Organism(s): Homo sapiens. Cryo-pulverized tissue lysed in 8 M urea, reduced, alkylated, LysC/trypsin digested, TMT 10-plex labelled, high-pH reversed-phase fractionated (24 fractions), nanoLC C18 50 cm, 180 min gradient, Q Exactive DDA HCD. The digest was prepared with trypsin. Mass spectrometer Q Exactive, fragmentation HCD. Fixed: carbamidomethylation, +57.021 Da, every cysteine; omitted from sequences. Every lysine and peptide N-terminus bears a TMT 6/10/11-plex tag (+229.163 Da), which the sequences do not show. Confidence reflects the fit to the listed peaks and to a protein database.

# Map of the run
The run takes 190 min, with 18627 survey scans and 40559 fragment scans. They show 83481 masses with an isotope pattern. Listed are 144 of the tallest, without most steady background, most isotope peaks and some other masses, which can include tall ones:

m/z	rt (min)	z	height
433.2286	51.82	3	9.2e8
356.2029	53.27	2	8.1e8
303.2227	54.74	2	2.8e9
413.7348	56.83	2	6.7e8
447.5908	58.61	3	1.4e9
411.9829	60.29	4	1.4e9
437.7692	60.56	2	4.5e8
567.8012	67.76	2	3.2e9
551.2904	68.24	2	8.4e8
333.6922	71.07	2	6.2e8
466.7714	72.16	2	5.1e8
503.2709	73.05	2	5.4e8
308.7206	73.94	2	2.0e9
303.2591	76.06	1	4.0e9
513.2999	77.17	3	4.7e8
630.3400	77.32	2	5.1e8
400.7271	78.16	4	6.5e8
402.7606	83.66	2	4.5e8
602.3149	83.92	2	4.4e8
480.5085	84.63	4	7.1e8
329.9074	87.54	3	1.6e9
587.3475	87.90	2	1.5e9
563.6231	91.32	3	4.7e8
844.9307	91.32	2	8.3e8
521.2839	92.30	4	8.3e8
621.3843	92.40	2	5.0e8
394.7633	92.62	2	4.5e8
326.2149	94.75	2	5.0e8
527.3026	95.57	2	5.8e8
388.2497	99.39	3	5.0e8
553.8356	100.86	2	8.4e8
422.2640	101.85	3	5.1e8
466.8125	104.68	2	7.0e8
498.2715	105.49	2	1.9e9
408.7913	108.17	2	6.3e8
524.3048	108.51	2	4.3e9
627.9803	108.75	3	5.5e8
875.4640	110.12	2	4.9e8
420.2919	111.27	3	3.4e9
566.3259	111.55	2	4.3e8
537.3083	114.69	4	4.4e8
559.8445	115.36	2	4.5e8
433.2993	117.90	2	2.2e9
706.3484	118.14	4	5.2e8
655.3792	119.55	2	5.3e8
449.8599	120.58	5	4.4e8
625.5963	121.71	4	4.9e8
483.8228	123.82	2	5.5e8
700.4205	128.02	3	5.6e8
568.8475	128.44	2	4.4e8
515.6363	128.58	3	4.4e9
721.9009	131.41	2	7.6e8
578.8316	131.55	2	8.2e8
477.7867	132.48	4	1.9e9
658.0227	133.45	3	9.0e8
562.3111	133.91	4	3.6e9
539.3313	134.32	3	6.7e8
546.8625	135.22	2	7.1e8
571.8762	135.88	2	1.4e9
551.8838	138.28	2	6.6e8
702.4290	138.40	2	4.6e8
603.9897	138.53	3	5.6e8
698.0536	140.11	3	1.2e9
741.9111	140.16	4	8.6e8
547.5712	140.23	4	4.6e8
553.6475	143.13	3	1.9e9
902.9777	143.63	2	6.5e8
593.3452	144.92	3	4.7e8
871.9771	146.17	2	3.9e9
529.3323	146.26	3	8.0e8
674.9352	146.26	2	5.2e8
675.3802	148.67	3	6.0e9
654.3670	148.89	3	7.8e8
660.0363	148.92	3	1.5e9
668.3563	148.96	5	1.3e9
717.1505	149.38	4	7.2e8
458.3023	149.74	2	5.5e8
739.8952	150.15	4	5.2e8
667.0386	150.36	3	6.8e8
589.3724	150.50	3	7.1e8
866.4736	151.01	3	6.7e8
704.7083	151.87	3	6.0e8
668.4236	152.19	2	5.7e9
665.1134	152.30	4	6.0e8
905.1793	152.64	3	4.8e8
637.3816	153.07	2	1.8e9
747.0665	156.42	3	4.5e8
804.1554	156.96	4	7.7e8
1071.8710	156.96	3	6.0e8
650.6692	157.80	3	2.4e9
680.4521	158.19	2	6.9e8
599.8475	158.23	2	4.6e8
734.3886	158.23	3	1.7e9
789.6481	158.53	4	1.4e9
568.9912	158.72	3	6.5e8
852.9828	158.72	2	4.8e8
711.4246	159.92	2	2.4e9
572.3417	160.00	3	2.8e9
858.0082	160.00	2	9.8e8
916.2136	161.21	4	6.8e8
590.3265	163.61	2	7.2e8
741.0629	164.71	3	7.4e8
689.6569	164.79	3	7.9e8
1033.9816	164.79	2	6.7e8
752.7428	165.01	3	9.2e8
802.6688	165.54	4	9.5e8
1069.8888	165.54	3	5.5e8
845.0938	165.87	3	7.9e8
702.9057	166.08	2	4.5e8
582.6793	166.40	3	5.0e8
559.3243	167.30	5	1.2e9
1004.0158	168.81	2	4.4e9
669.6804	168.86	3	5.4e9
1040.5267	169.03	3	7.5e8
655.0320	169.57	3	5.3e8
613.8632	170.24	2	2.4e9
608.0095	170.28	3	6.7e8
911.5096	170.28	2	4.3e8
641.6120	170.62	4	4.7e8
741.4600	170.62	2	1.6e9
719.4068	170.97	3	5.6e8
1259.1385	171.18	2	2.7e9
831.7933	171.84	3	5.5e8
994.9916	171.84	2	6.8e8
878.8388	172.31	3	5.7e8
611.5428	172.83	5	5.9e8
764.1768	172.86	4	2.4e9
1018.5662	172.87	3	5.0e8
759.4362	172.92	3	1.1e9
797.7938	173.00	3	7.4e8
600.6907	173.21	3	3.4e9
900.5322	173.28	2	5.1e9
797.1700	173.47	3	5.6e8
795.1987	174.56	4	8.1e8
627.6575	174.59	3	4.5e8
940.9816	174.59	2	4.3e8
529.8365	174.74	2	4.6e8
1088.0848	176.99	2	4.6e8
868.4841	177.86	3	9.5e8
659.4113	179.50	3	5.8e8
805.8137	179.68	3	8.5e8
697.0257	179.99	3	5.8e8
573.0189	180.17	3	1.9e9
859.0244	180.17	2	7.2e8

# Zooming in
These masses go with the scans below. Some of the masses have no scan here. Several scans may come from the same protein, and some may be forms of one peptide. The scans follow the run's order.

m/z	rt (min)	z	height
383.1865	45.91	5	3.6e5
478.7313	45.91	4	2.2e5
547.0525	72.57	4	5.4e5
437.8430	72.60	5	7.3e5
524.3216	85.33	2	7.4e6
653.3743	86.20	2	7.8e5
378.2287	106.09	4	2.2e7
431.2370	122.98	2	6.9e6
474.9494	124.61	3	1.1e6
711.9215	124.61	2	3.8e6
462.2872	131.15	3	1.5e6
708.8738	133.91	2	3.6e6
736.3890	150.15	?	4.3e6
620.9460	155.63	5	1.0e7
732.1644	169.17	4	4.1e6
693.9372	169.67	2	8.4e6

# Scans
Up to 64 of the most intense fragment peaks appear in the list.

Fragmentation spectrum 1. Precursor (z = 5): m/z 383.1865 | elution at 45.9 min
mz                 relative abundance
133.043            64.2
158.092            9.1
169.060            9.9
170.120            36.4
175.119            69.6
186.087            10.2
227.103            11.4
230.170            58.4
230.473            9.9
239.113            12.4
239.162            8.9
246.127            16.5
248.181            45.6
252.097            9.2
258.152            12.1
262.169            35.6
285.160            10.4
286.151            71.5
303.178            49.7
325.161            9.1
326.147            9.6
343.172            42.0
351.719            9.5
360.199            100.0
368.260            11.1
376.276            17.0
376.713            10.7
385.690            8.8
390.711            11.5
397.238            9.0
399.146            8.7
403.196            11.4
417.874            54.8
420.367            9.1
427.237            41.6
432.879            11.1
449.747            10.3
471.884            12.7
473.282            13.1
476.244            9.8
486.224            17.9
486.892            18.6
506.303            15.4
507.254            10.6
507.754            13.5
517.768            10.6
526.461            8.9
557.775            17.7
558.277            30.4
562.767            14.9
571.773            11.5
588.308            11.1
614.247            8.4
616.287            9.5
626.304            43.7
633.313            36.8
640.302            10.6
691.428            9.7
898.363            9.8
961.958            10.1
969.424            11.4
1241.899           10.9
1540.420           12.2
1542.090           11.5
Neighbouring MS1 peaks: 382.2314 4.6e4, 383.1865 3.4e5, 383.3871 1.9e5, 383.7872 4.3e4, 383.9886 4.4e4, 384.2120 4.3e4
Fragment ions:
133.043 → imm(C(cam))
158.092 → y1-17
175.119 → y1
230.170 → cleaved tag
262.169 → b2^2
286.151 → y2-17
303.178 → y2
343.172 → y3-17
360.199 → y3
385.690 → y6^2
390.711 → b4^2
399.146 → int(CTH)
473.282 → y4
506.303 → b2-17
562.767 → b7-18^2
571.773 → b7^2
616.287 → y5-17
633.313 → y5
640.302 → b8^2
Best candidate: HRPCTCTHCIGQR
Probability: 99%
Other candidates: none in contention
Source protein: CMP-N-acetylneuraminate-beta-galactosamide-alpha-2,3-sialyltransferase 1 (ST3GAL1, Q11201)

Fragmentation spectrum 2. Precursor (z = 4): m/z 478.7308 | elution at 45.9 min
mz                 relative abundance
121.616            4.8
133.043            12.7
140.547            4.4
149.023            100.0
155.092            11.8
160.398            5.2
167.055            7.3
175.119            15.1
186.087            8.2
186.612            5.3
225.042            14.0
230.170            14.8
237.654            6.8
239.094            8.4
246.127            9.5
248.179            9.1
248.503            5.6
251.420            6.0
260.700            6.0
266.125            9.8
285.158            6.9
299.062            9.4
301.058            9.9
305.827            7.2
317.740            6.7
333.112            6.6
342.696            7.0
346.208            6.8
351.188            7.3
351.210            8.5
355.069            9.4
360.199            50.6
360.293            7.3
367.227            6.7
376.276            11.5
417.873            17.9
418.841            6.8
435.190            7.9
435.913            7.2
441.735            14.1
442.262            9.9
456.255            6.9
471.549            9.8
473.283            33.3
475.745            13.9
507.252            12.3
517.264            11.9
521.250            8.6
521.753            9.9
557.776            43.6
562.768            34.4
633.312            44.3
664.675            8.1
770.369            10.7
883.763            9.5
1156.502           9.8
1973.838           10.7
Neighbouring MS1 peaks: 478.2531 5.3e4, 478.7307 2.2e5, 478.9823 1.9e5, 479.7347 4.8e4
Same neutral mass as scan 1, at another charge and at about the same time. Shared peaks include scan 1's y1, y3, y4 and y5.
Fragment ions:
133.043 → imm(C(cam))
175.119 → y1
230.170 → cleaved tag
360.199 → y3
367.227 → b1
456.255 → y4-17
473.283 → y4
521.250 → b6^2
521.753 → b6^2 isotope
562.768 → b7-18^2
633.312 → y5
770.369 → y6
Best candidate: HRPCTCTHCIGQR
Probability: 99%
Other candidates: none in contention
Source protein: CMP-N-acetylneuraminate-beta-galactosamide-alpha-2,3-sialyltransferase 1 (ST3GAL1, Q11201)

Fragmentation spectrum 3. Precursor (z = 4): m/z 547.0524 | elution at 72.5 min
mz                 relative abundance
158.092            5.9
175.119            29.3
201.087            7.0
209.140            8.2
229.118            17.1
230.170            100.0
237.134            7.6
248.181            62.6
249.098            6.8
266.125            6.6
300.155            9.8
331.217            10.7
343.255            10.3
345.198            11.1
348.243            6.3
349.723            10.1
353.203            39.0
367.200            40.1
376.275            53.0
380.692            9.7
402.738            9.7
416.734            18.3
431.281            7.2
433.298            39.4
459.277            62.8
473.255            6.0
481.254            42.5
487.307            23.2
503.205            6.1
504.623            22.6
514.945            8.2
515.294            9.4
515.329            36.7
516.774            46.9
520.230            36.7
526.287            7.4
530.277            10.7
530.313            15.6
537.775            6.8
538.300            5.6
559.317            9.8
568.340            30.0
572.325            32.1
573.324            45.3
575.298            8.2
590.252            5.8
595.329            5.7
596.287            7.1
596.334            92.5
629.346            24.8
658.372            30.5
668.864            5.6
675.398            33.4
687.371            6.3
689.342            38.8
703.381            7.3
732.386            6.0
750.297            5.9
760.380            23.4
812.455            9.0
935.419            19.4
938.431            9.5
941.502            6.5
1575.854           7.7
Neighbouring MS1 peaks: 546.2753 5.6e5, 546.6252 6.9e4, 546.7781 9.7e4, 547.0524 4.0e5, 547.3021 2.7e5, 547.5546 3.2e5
Fragment ions:
201.087 → int(EA)
209.140 → int(HV-28)
229.118 → int(VE)
230.170 → cleaved tag
237.134 → int(HV)
266.125 → int(QH)
300.155 → int(VEA)
331.217 → b1
367.200 → b4^2
376.275 → y1
416.734 → b5^2
431.281 → a2
433.298 → y2
459.277 → b2
481.254 → b6^2
516.774 → b7^2
530.313 → y3-17
568.340 → a3
596.334 → b3
658.372 → y4-17
675.398 → y4
687.371 → b10^2
812.455 → y5
941.502 → y6
Best candidate: TQHHVEALVEHQNGK
Probability: 99%
Other candidates: none in contention
Source protein: Large ribosomal subunit protein uL18m (MRPL18, Q9H0U6)

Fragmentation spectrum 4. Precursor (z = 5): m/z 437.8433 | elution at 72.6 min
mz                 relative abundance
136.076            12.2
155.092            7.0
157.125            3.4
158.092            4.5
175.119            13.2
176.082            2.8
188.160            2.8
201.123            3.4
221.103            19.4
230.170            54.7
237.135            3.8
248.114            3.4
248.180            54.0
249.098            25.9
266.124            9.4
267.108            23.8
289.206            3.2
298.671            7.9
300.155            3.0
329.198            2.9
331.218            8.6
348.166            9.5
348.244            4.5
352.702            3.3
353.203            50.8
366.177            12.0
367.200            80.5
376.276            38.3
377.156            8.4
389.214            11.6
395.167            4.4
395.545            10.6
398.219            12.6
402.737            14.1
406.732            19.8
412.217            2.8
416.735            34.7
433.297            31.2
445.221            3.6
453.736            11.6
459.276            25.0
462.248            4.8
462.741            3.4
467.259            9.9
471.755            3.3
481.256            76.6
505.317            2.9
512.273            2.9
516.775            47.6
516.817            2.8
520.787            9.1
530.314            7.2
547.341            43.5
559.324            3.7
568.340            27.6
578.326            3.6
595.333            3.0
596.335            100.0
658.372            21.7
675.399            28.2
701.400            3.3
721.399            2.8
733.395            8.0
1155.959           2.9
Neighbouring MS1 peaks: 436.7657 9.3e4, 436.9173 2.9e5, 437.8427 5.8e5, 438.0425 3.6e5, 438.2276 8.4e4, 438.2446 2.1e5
Same neutral mass as scan 3, at another charge and at about the same time. The peaks in common include scan 3's b3, b4^2, b5^2, b6^2, b7^2, y1, y2 and y4.
Fragment ions:
230.170 → cleaved tag
237.135 → int(HV)
249.098 → int(EH-18)
266.124 → int(QH)
267.108 → int(EH)
298.671 → b3^2
300.155 → int(VEA)
331.218 → b1
348.166 → int(HVE-18)
366.177 → int(HVE)
367.200 → b4^2
376.276 → y1
377.156 → int(EHQ-18)
395.167 → int(EHQ)
398.219 → y5-17^2
406.732 → y5^2
416.735 → b5^2
433.297 → y2
459.276 → b2
462.248 → y6-18^2
462.741 → y6-17^2
481.256 → b6^2
512.273 → y7-17^2
516.775 → b7^2
520.787 → y7^2
530.314 → y3-17
547.341 → y3
568.340 → a3
578.326 → b3-18
596.335 → b3
658.372 → y4-17
675.399 → y4
733.395 → b4
Best candidate: TQHHVEALVEHQNGK
Probability: 99%
Other candidates: none in contention
Source protein: Large ribosomal subunit protein uL18m (MRPL18, Q9H0U6)

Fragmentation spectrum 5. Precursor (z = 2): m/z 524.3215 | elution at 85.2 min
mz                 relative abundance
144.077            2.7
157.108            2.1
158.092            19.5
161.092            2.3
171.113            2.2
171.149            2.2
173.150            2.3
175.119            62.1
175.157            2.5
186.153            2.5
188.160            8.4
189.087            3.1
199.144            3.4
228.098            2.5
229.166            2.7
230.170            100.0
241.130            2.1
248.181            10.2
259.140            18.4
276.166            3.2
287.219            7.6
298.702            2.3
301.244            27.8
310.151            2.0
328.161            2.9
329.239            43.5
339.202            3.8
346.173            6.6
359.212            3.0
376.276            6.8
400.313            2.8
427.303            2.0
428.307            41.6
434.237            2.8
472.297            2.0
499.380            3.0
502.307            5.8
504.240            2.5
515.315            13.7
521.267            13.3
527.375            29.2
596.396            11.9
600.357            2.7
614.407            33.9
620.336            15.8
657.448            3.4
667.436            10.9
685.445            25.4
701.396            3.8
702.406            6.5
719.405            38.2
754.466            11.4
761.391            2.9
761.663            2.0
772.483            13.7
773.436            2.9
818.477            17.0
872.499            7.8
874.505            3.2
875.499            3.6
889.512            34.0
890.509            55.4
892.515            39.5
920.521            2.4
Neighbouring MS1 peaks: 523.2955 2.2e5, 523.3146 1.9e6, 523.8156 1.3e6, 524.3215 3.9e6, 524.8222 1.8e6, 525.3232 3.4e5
Fragment ions:
157.108 → y1-18
158.092 → y1-17
161.092 → int(ST-28)
171.149 → int(VV-28)
175.119 → y1
189.087 → int(ST)
199.144 → int(VV)
230.170 → cleaved tag
259.140 → y2-17
276.166 → y2
301.244 → a1
329.239 → b1
346.173 → y3-17
400.313 → a2
428.307 → b2
434.237 → y4
499.380 → a3
504.240 → y5-17
515.315 → parent-18^2
521.267 → y5
527.375 → b3
596.396 → b4-18
614.407 → b4
620.336 → y6
657.448 → a5
667.436 → b5-18
685.445 → b5
701.396 → y7-18
719.405 → y7
754.466 → b6-18
772.483 → b6
Best candidate: VVVSASTR
Probability: 99%
Other candidates: none in contention
Source protein: Large ribosomal subunit protein uL18m (MRPL18, Q9H0U6)

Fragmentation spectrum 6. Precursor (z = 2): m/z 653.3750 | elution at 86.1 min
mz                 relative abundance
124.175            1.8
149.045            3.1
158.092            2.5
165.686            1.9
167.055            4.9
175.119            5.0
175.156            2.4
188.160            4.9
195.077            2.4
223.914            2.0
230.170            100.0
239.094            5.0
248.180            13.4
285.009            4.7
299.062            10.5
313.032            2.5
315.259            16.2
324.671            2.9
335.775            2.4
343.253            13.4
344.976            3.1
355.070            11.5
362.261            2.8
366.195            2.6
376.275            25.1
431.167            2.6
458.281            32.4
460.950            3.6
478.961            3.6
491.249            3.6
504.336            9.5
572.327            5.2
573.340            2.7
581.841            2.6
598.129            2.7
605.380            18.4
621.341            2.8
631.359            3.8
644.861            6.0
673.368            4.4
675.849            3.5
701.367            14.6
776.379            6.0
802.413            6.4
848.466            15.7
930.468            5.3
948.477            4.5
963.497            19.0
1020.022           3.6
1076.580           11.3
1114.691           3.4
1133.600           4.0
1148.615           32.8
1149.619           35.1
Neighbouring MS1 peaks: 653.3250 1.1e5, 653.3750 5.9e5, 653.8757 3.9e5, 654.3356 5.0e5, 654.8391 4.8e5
Fragment ions:
230.170 → cleaved tag
315.259 → a1
343.253 → b1
376.275 → y1
458.281 → b2
504.336 → y2
572.327 → b3
605.380 → y3
644.861 → parent-17^2
673.368 → a4
701.367 → b4
802.413 → b5
848.466 → y5
930.468 → b6
963.497 → y6
Best candidate: IDNETQK
Probability: 99%
Other candidates: none in contention
Source protein: Protein PML (PML, P29590)

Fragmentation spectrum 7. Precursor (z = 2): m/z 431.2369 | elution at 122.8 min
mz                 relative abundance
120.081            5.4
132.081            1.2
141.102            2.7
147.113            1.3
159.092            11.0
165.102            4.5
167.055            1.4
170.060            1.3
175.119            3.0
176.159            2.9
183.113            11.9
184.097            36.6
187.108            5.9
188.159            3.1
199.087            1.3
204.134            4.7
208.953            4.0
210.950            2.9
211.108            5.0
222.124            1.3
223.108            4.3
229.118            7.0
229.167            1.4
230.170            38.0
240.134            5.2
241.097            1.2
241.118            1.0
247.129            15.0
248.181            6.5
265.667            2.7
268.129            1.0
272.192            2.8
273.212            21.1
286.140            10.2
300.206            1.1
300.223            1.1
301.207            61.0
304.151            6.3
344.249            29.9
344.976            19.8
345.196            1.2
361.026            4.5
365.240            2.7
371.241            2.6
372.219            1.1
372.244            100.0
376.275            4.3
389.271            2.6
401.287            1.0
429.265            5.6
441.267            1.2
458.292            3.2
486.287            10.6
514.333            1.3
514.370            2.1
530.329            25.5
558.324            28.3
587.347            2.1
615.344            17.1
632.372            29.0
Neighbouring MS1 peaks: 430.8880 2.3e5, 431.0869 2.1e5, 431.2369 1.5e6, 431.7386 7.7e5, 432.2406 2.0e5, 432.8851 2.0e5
Fragment ions: nothing assigned
Best candidate: unidentified

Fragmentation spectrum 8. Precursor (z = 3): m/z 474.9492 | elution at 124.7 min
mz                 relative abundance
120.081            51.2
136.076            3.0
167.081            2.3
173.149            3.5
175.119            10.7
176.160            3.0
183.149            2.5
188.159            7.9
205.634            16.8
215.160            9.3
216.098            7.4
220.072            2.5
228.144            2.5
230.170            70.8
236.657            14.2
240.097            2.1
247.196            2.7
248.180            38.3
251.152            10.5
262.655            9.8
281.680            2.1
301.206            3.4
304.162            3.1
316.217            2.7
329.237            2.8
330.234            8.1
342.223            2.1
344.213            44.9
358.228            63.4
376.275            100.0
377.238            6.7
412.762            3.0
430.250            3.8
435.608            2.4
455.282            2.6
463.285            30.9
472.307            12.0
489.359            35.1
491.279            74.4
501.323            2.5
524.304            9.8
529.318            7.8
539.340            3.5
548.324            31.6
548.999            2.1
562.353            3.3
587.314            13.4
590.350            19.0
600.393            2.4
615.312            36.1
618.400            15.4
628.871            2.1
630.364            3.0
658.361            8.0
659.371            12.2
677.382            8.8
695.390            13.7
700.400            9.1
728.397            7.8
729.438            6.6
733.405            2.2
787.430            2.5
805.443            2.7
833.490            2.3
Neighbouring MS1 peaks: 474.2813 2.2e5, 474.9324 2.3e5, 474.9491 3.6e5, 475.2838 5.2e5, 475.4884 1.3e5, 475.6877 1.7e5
Fragment ions:
120.081 → imm(F)
216.098 → int(SQ)
230.170 → cleaved tag
316.217 → a1
344.213 → b1
376.275 → y1
463.285 → a2
489.359 → y2
491.279 → b2
562.353 → a3
590.350 → b3
600.393 → y3-18
618.400 → y3
659.371 → b4-18
677.382 → b4
729.438 → y4-17
787.430 → b5-18
805.443 → b5
833.490 → y5
Best candidate: NFVSQELK
Probability: 99%
Other candidates: none in contention
Source protein: Vacuolar protein sorting-associated protein 33B (VPS33B, Q9H267)

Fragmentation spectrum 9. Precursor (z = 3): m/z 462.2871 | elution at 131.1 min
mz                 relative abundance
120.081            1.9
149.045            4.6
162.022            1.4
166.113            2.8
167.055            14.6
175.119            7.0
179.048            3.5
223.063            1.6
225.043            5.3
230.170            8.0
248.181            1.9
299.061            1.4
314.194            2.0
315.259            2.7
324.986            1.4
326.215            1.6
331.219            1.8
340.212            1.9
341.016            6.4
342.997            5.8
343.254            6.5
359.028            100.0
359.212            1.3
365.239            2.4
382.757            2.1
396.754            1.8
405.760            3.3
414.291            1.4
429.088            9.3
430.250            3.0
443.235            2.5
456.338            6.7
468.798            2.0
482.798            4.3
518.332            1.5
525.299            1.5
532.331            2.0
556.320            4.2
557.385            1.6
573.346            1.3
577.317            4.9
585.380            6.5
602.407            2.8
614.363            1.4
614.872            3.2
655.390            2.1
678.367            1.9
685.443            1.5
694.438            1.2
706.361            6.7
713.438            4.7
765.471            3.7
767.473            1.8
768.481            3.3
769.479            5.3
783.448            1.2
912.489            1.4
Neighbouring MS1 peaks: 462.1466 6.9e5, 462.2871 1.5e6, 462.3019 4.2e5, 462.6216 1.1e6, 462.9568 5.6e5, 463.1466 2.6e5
Fragment ions:
166.113 → y2^2
175.119 → y1
230.170 → cleaved tag
314.194 → y2-17
315.259 → a1
331.219 → y2
343.254 → b1
443.235 → y3-17
456.338 → b2
556.320 → y4-17
557.385 → a3
573.346 → y4
585.380 → b3
655.390 → y5-17
685.443 → a4
713.438 → b4
783.448 → y6-17
912.489 → y7-17
Best candidate: IIEQVLERR
Probability: 99%
Other candidates: none in contention
Source protein: Vacuolar protein sorting-associated protein 33B (VPS33B, Q9H267)

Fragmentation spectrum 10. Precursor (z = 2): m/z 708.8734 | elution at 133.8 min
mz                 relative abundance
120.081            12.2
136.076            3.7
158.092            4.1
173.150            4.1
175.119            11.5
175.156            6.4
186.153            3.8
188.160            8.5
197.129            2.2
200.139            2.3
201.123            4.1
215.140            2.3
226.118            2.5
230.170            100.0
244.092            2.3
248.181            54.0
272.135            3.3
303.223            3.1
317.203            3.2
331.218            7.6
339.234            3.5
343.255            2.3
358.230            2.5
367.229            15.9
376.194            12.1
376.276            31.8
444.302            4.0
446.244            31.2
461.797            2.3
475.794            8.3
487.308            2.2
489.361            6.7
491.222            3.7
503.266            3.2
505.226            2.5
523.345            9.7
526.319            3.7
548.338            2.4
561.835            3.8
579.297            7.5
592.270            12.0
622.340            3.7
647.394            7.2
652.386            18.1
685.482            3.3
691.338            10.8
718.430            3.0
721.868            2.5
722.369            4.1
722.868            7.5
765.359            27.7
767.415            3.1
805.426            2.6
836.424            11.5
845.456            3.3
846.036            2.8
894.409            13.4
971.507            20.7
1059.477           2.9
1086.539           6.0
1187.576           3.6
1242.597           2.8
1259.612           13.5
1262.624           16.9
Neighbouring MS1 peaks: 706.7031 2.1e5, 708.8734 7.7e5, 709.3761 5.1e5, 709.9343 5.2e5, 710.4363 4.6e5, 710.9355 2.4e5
Fragment ions:
120.081 → imm(F)
230.170 → cleaved tag
303.223 → a1
331.218 → b1
376.276 → y1
446.244 → b2
503.266 → b3
523.345 → y2
652.386 → y3
765.359 → b5
767.415 → y4
894.409 → b6
971.507 → y6
1086.539 → y7
Best candidate: TDGFDEFK
Probability: 99%
Other candidates: none in contention
Source protein: Protein PML (PML, P29590)

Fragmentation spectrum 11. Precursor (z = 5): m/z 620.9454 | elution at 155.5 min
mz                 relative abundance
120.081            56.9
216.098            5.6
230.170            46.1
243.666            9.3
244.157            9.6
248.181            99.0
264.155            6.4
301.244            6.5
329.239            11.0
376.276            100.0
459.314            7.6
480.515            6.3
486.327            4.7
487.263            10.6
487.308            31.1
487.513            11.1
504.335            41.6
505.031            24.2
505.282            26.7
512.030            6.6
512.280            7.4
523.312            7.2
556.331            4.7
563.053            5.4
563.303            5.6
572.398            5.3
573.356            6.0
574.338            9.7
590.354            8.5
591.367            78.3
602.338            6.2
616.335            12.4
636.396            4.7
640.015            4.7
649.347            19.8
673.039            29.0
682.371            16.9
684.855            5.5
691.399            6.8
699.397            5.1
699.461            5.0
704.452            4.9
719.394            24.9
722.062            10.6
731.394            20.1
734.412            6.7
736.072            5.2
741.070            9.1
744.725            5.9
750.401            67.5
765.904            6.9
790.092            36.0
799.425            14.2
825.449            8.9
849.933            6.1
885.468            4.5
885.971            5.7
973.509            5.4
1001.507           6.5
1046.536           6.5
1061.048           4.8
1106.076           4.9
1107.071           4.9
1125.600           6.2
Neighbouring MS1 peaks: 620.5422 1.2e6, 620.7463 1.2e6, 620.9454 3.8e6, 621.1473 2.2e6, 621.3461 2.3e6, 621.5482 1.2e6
Fragment ions:
120.081 → imm(F)
230.170 → cleaved tag
301.244 → a1
329.239 → b1
590.354 → b3
616.335 → b8^2
684.855 → b9^2
691.399 → y10^2
719.394 → b4
849.933 → b12-18^2
973.509 → b14-17^2
1001.507 → b15-18^2
1046.536 → y16-18^2
Best candidate: VFNEIRNEHFSNVFGFLSQKAR selected as M+3
Probability: 30%
Other candidates: QQQMHIVDMLSKEIQELQSK (prob. 10%)
Source protein: Vacuolar protein sorting-associated protein 33B (VPS33B, Q9H267), if the peptide is right

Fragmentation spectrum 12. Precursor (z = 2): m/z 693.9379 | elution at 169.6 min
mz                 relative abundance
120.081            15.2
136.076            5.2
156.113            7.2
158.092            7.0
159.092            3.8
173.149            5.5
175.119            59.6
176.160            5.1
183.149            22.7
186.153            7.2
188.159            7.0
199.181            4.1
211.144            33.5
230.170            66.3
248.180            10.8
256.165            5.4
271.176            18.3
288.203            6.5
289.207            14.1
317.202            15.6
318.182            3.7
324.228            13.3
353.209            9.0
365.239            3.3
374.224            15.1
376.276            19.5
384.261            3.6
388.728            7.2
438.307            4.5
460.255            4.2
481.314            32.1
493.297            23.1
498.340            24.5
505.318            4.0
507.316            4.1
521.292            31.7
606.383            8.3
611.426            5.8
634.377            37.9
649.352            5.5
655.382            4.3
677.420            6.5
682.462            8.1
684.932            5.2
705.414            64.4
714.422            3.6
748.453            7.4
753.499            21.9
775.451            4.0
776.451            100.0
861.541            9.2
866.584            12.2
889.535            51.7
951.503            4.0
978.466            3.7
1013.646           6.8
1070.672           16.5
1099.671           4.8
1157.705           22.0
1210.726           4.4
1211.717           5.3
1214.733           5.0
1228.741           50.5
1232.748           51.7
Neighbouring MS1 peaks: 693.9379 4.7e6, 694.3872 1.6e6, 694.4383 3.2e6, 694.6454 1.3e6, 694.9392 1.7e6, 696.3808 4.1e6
Fragment ions:
120.081 → imm(F)
158.092 → y1-17
175.119 → y1
183.149 → int(LP-28)
211.144 → int(LP)
230.170 → cleaved tag
256.165 → int(LAA)
271.176 → y2-17
288.203 → y2
289.207 → a1
317.202 → b1
318.182 → int(GFL)
324.228 → int(LPL)
374.224 → b2
384.261 → y3-17
481.314 → y4-17
493.297 → a3
498.340 → y4
521.292 → b3
606.383 → a4
611.426 → y5
634.377 → b4
677.420 → a5
682.462 → y6
684.932 → parent-18^2
705.414 → b5
748.453 → a6
753.499 → y7
776.451 → b6
861.541 → a7
866.584 → y8
889.535 → b7
1013.646 → y9
1070.672 → y10
1099.671 → b9
Best candidate: SGFLAALPLIR
Probability: 99%
Other candidates: none in contention
Source protein: Protein PML (PML, P29590)

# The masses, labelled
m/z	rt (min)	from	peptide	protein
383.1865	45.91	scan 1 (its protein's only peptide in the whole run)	HRPCTCTHCIGQR	ST3GAL1 (rests on one peptide)
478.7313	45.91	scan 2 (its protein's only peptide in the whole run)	HRPCTCTHCIGQR	ST3GAL1 (rests on one peptide)
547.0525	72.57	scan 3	TQHHVEALVEHQNGK	MRPL18
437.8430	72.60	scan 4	TQHHVEALVEHQNGK	MRPL18
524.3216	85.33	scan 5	VVVSASTR	MRPL18
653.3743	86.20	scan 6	IDNETQK	PML
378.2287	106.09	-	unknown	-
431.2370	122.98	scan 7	unknown	-
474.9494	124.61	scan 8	NFVSQELK	VPS33B
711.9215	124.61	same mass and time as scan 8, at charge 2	NFVSQELK	VPS33B
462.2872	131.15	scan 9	IIEQVLERR	VPS33B
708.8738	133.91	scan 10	TDGFDEFK	PML
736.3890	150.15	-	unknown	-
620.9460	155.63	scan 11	VFNEIRNEHFSNVFGFLSQKAR selected as M+3 (only a guess)	VPS33B, if the peptide is right
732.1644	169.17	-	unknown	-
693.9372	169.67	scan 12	SGFLAALPLIR	PML

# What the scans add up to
- Scans 3, 4 and 5: 2 peptides of Large ribosomal subunit protein uL18m (MRPL18, Q9H0U6). These scans cover residues 86-108 of its 180 residues.
- Scans 6, 10 and 12: 3 peptides of Protein PML (PML, P29590). These scans cover residues 373-380, 617-623 and 705-715 of its 882 residues.
- Scans 8 and 9: 2 peptides of Vacuolar protein sorting-associated protein 33B (VPS33B, Q9H267). These scans cover residues 325-332 and 524-532 of its 617 residues. Scan 11 may belong here too.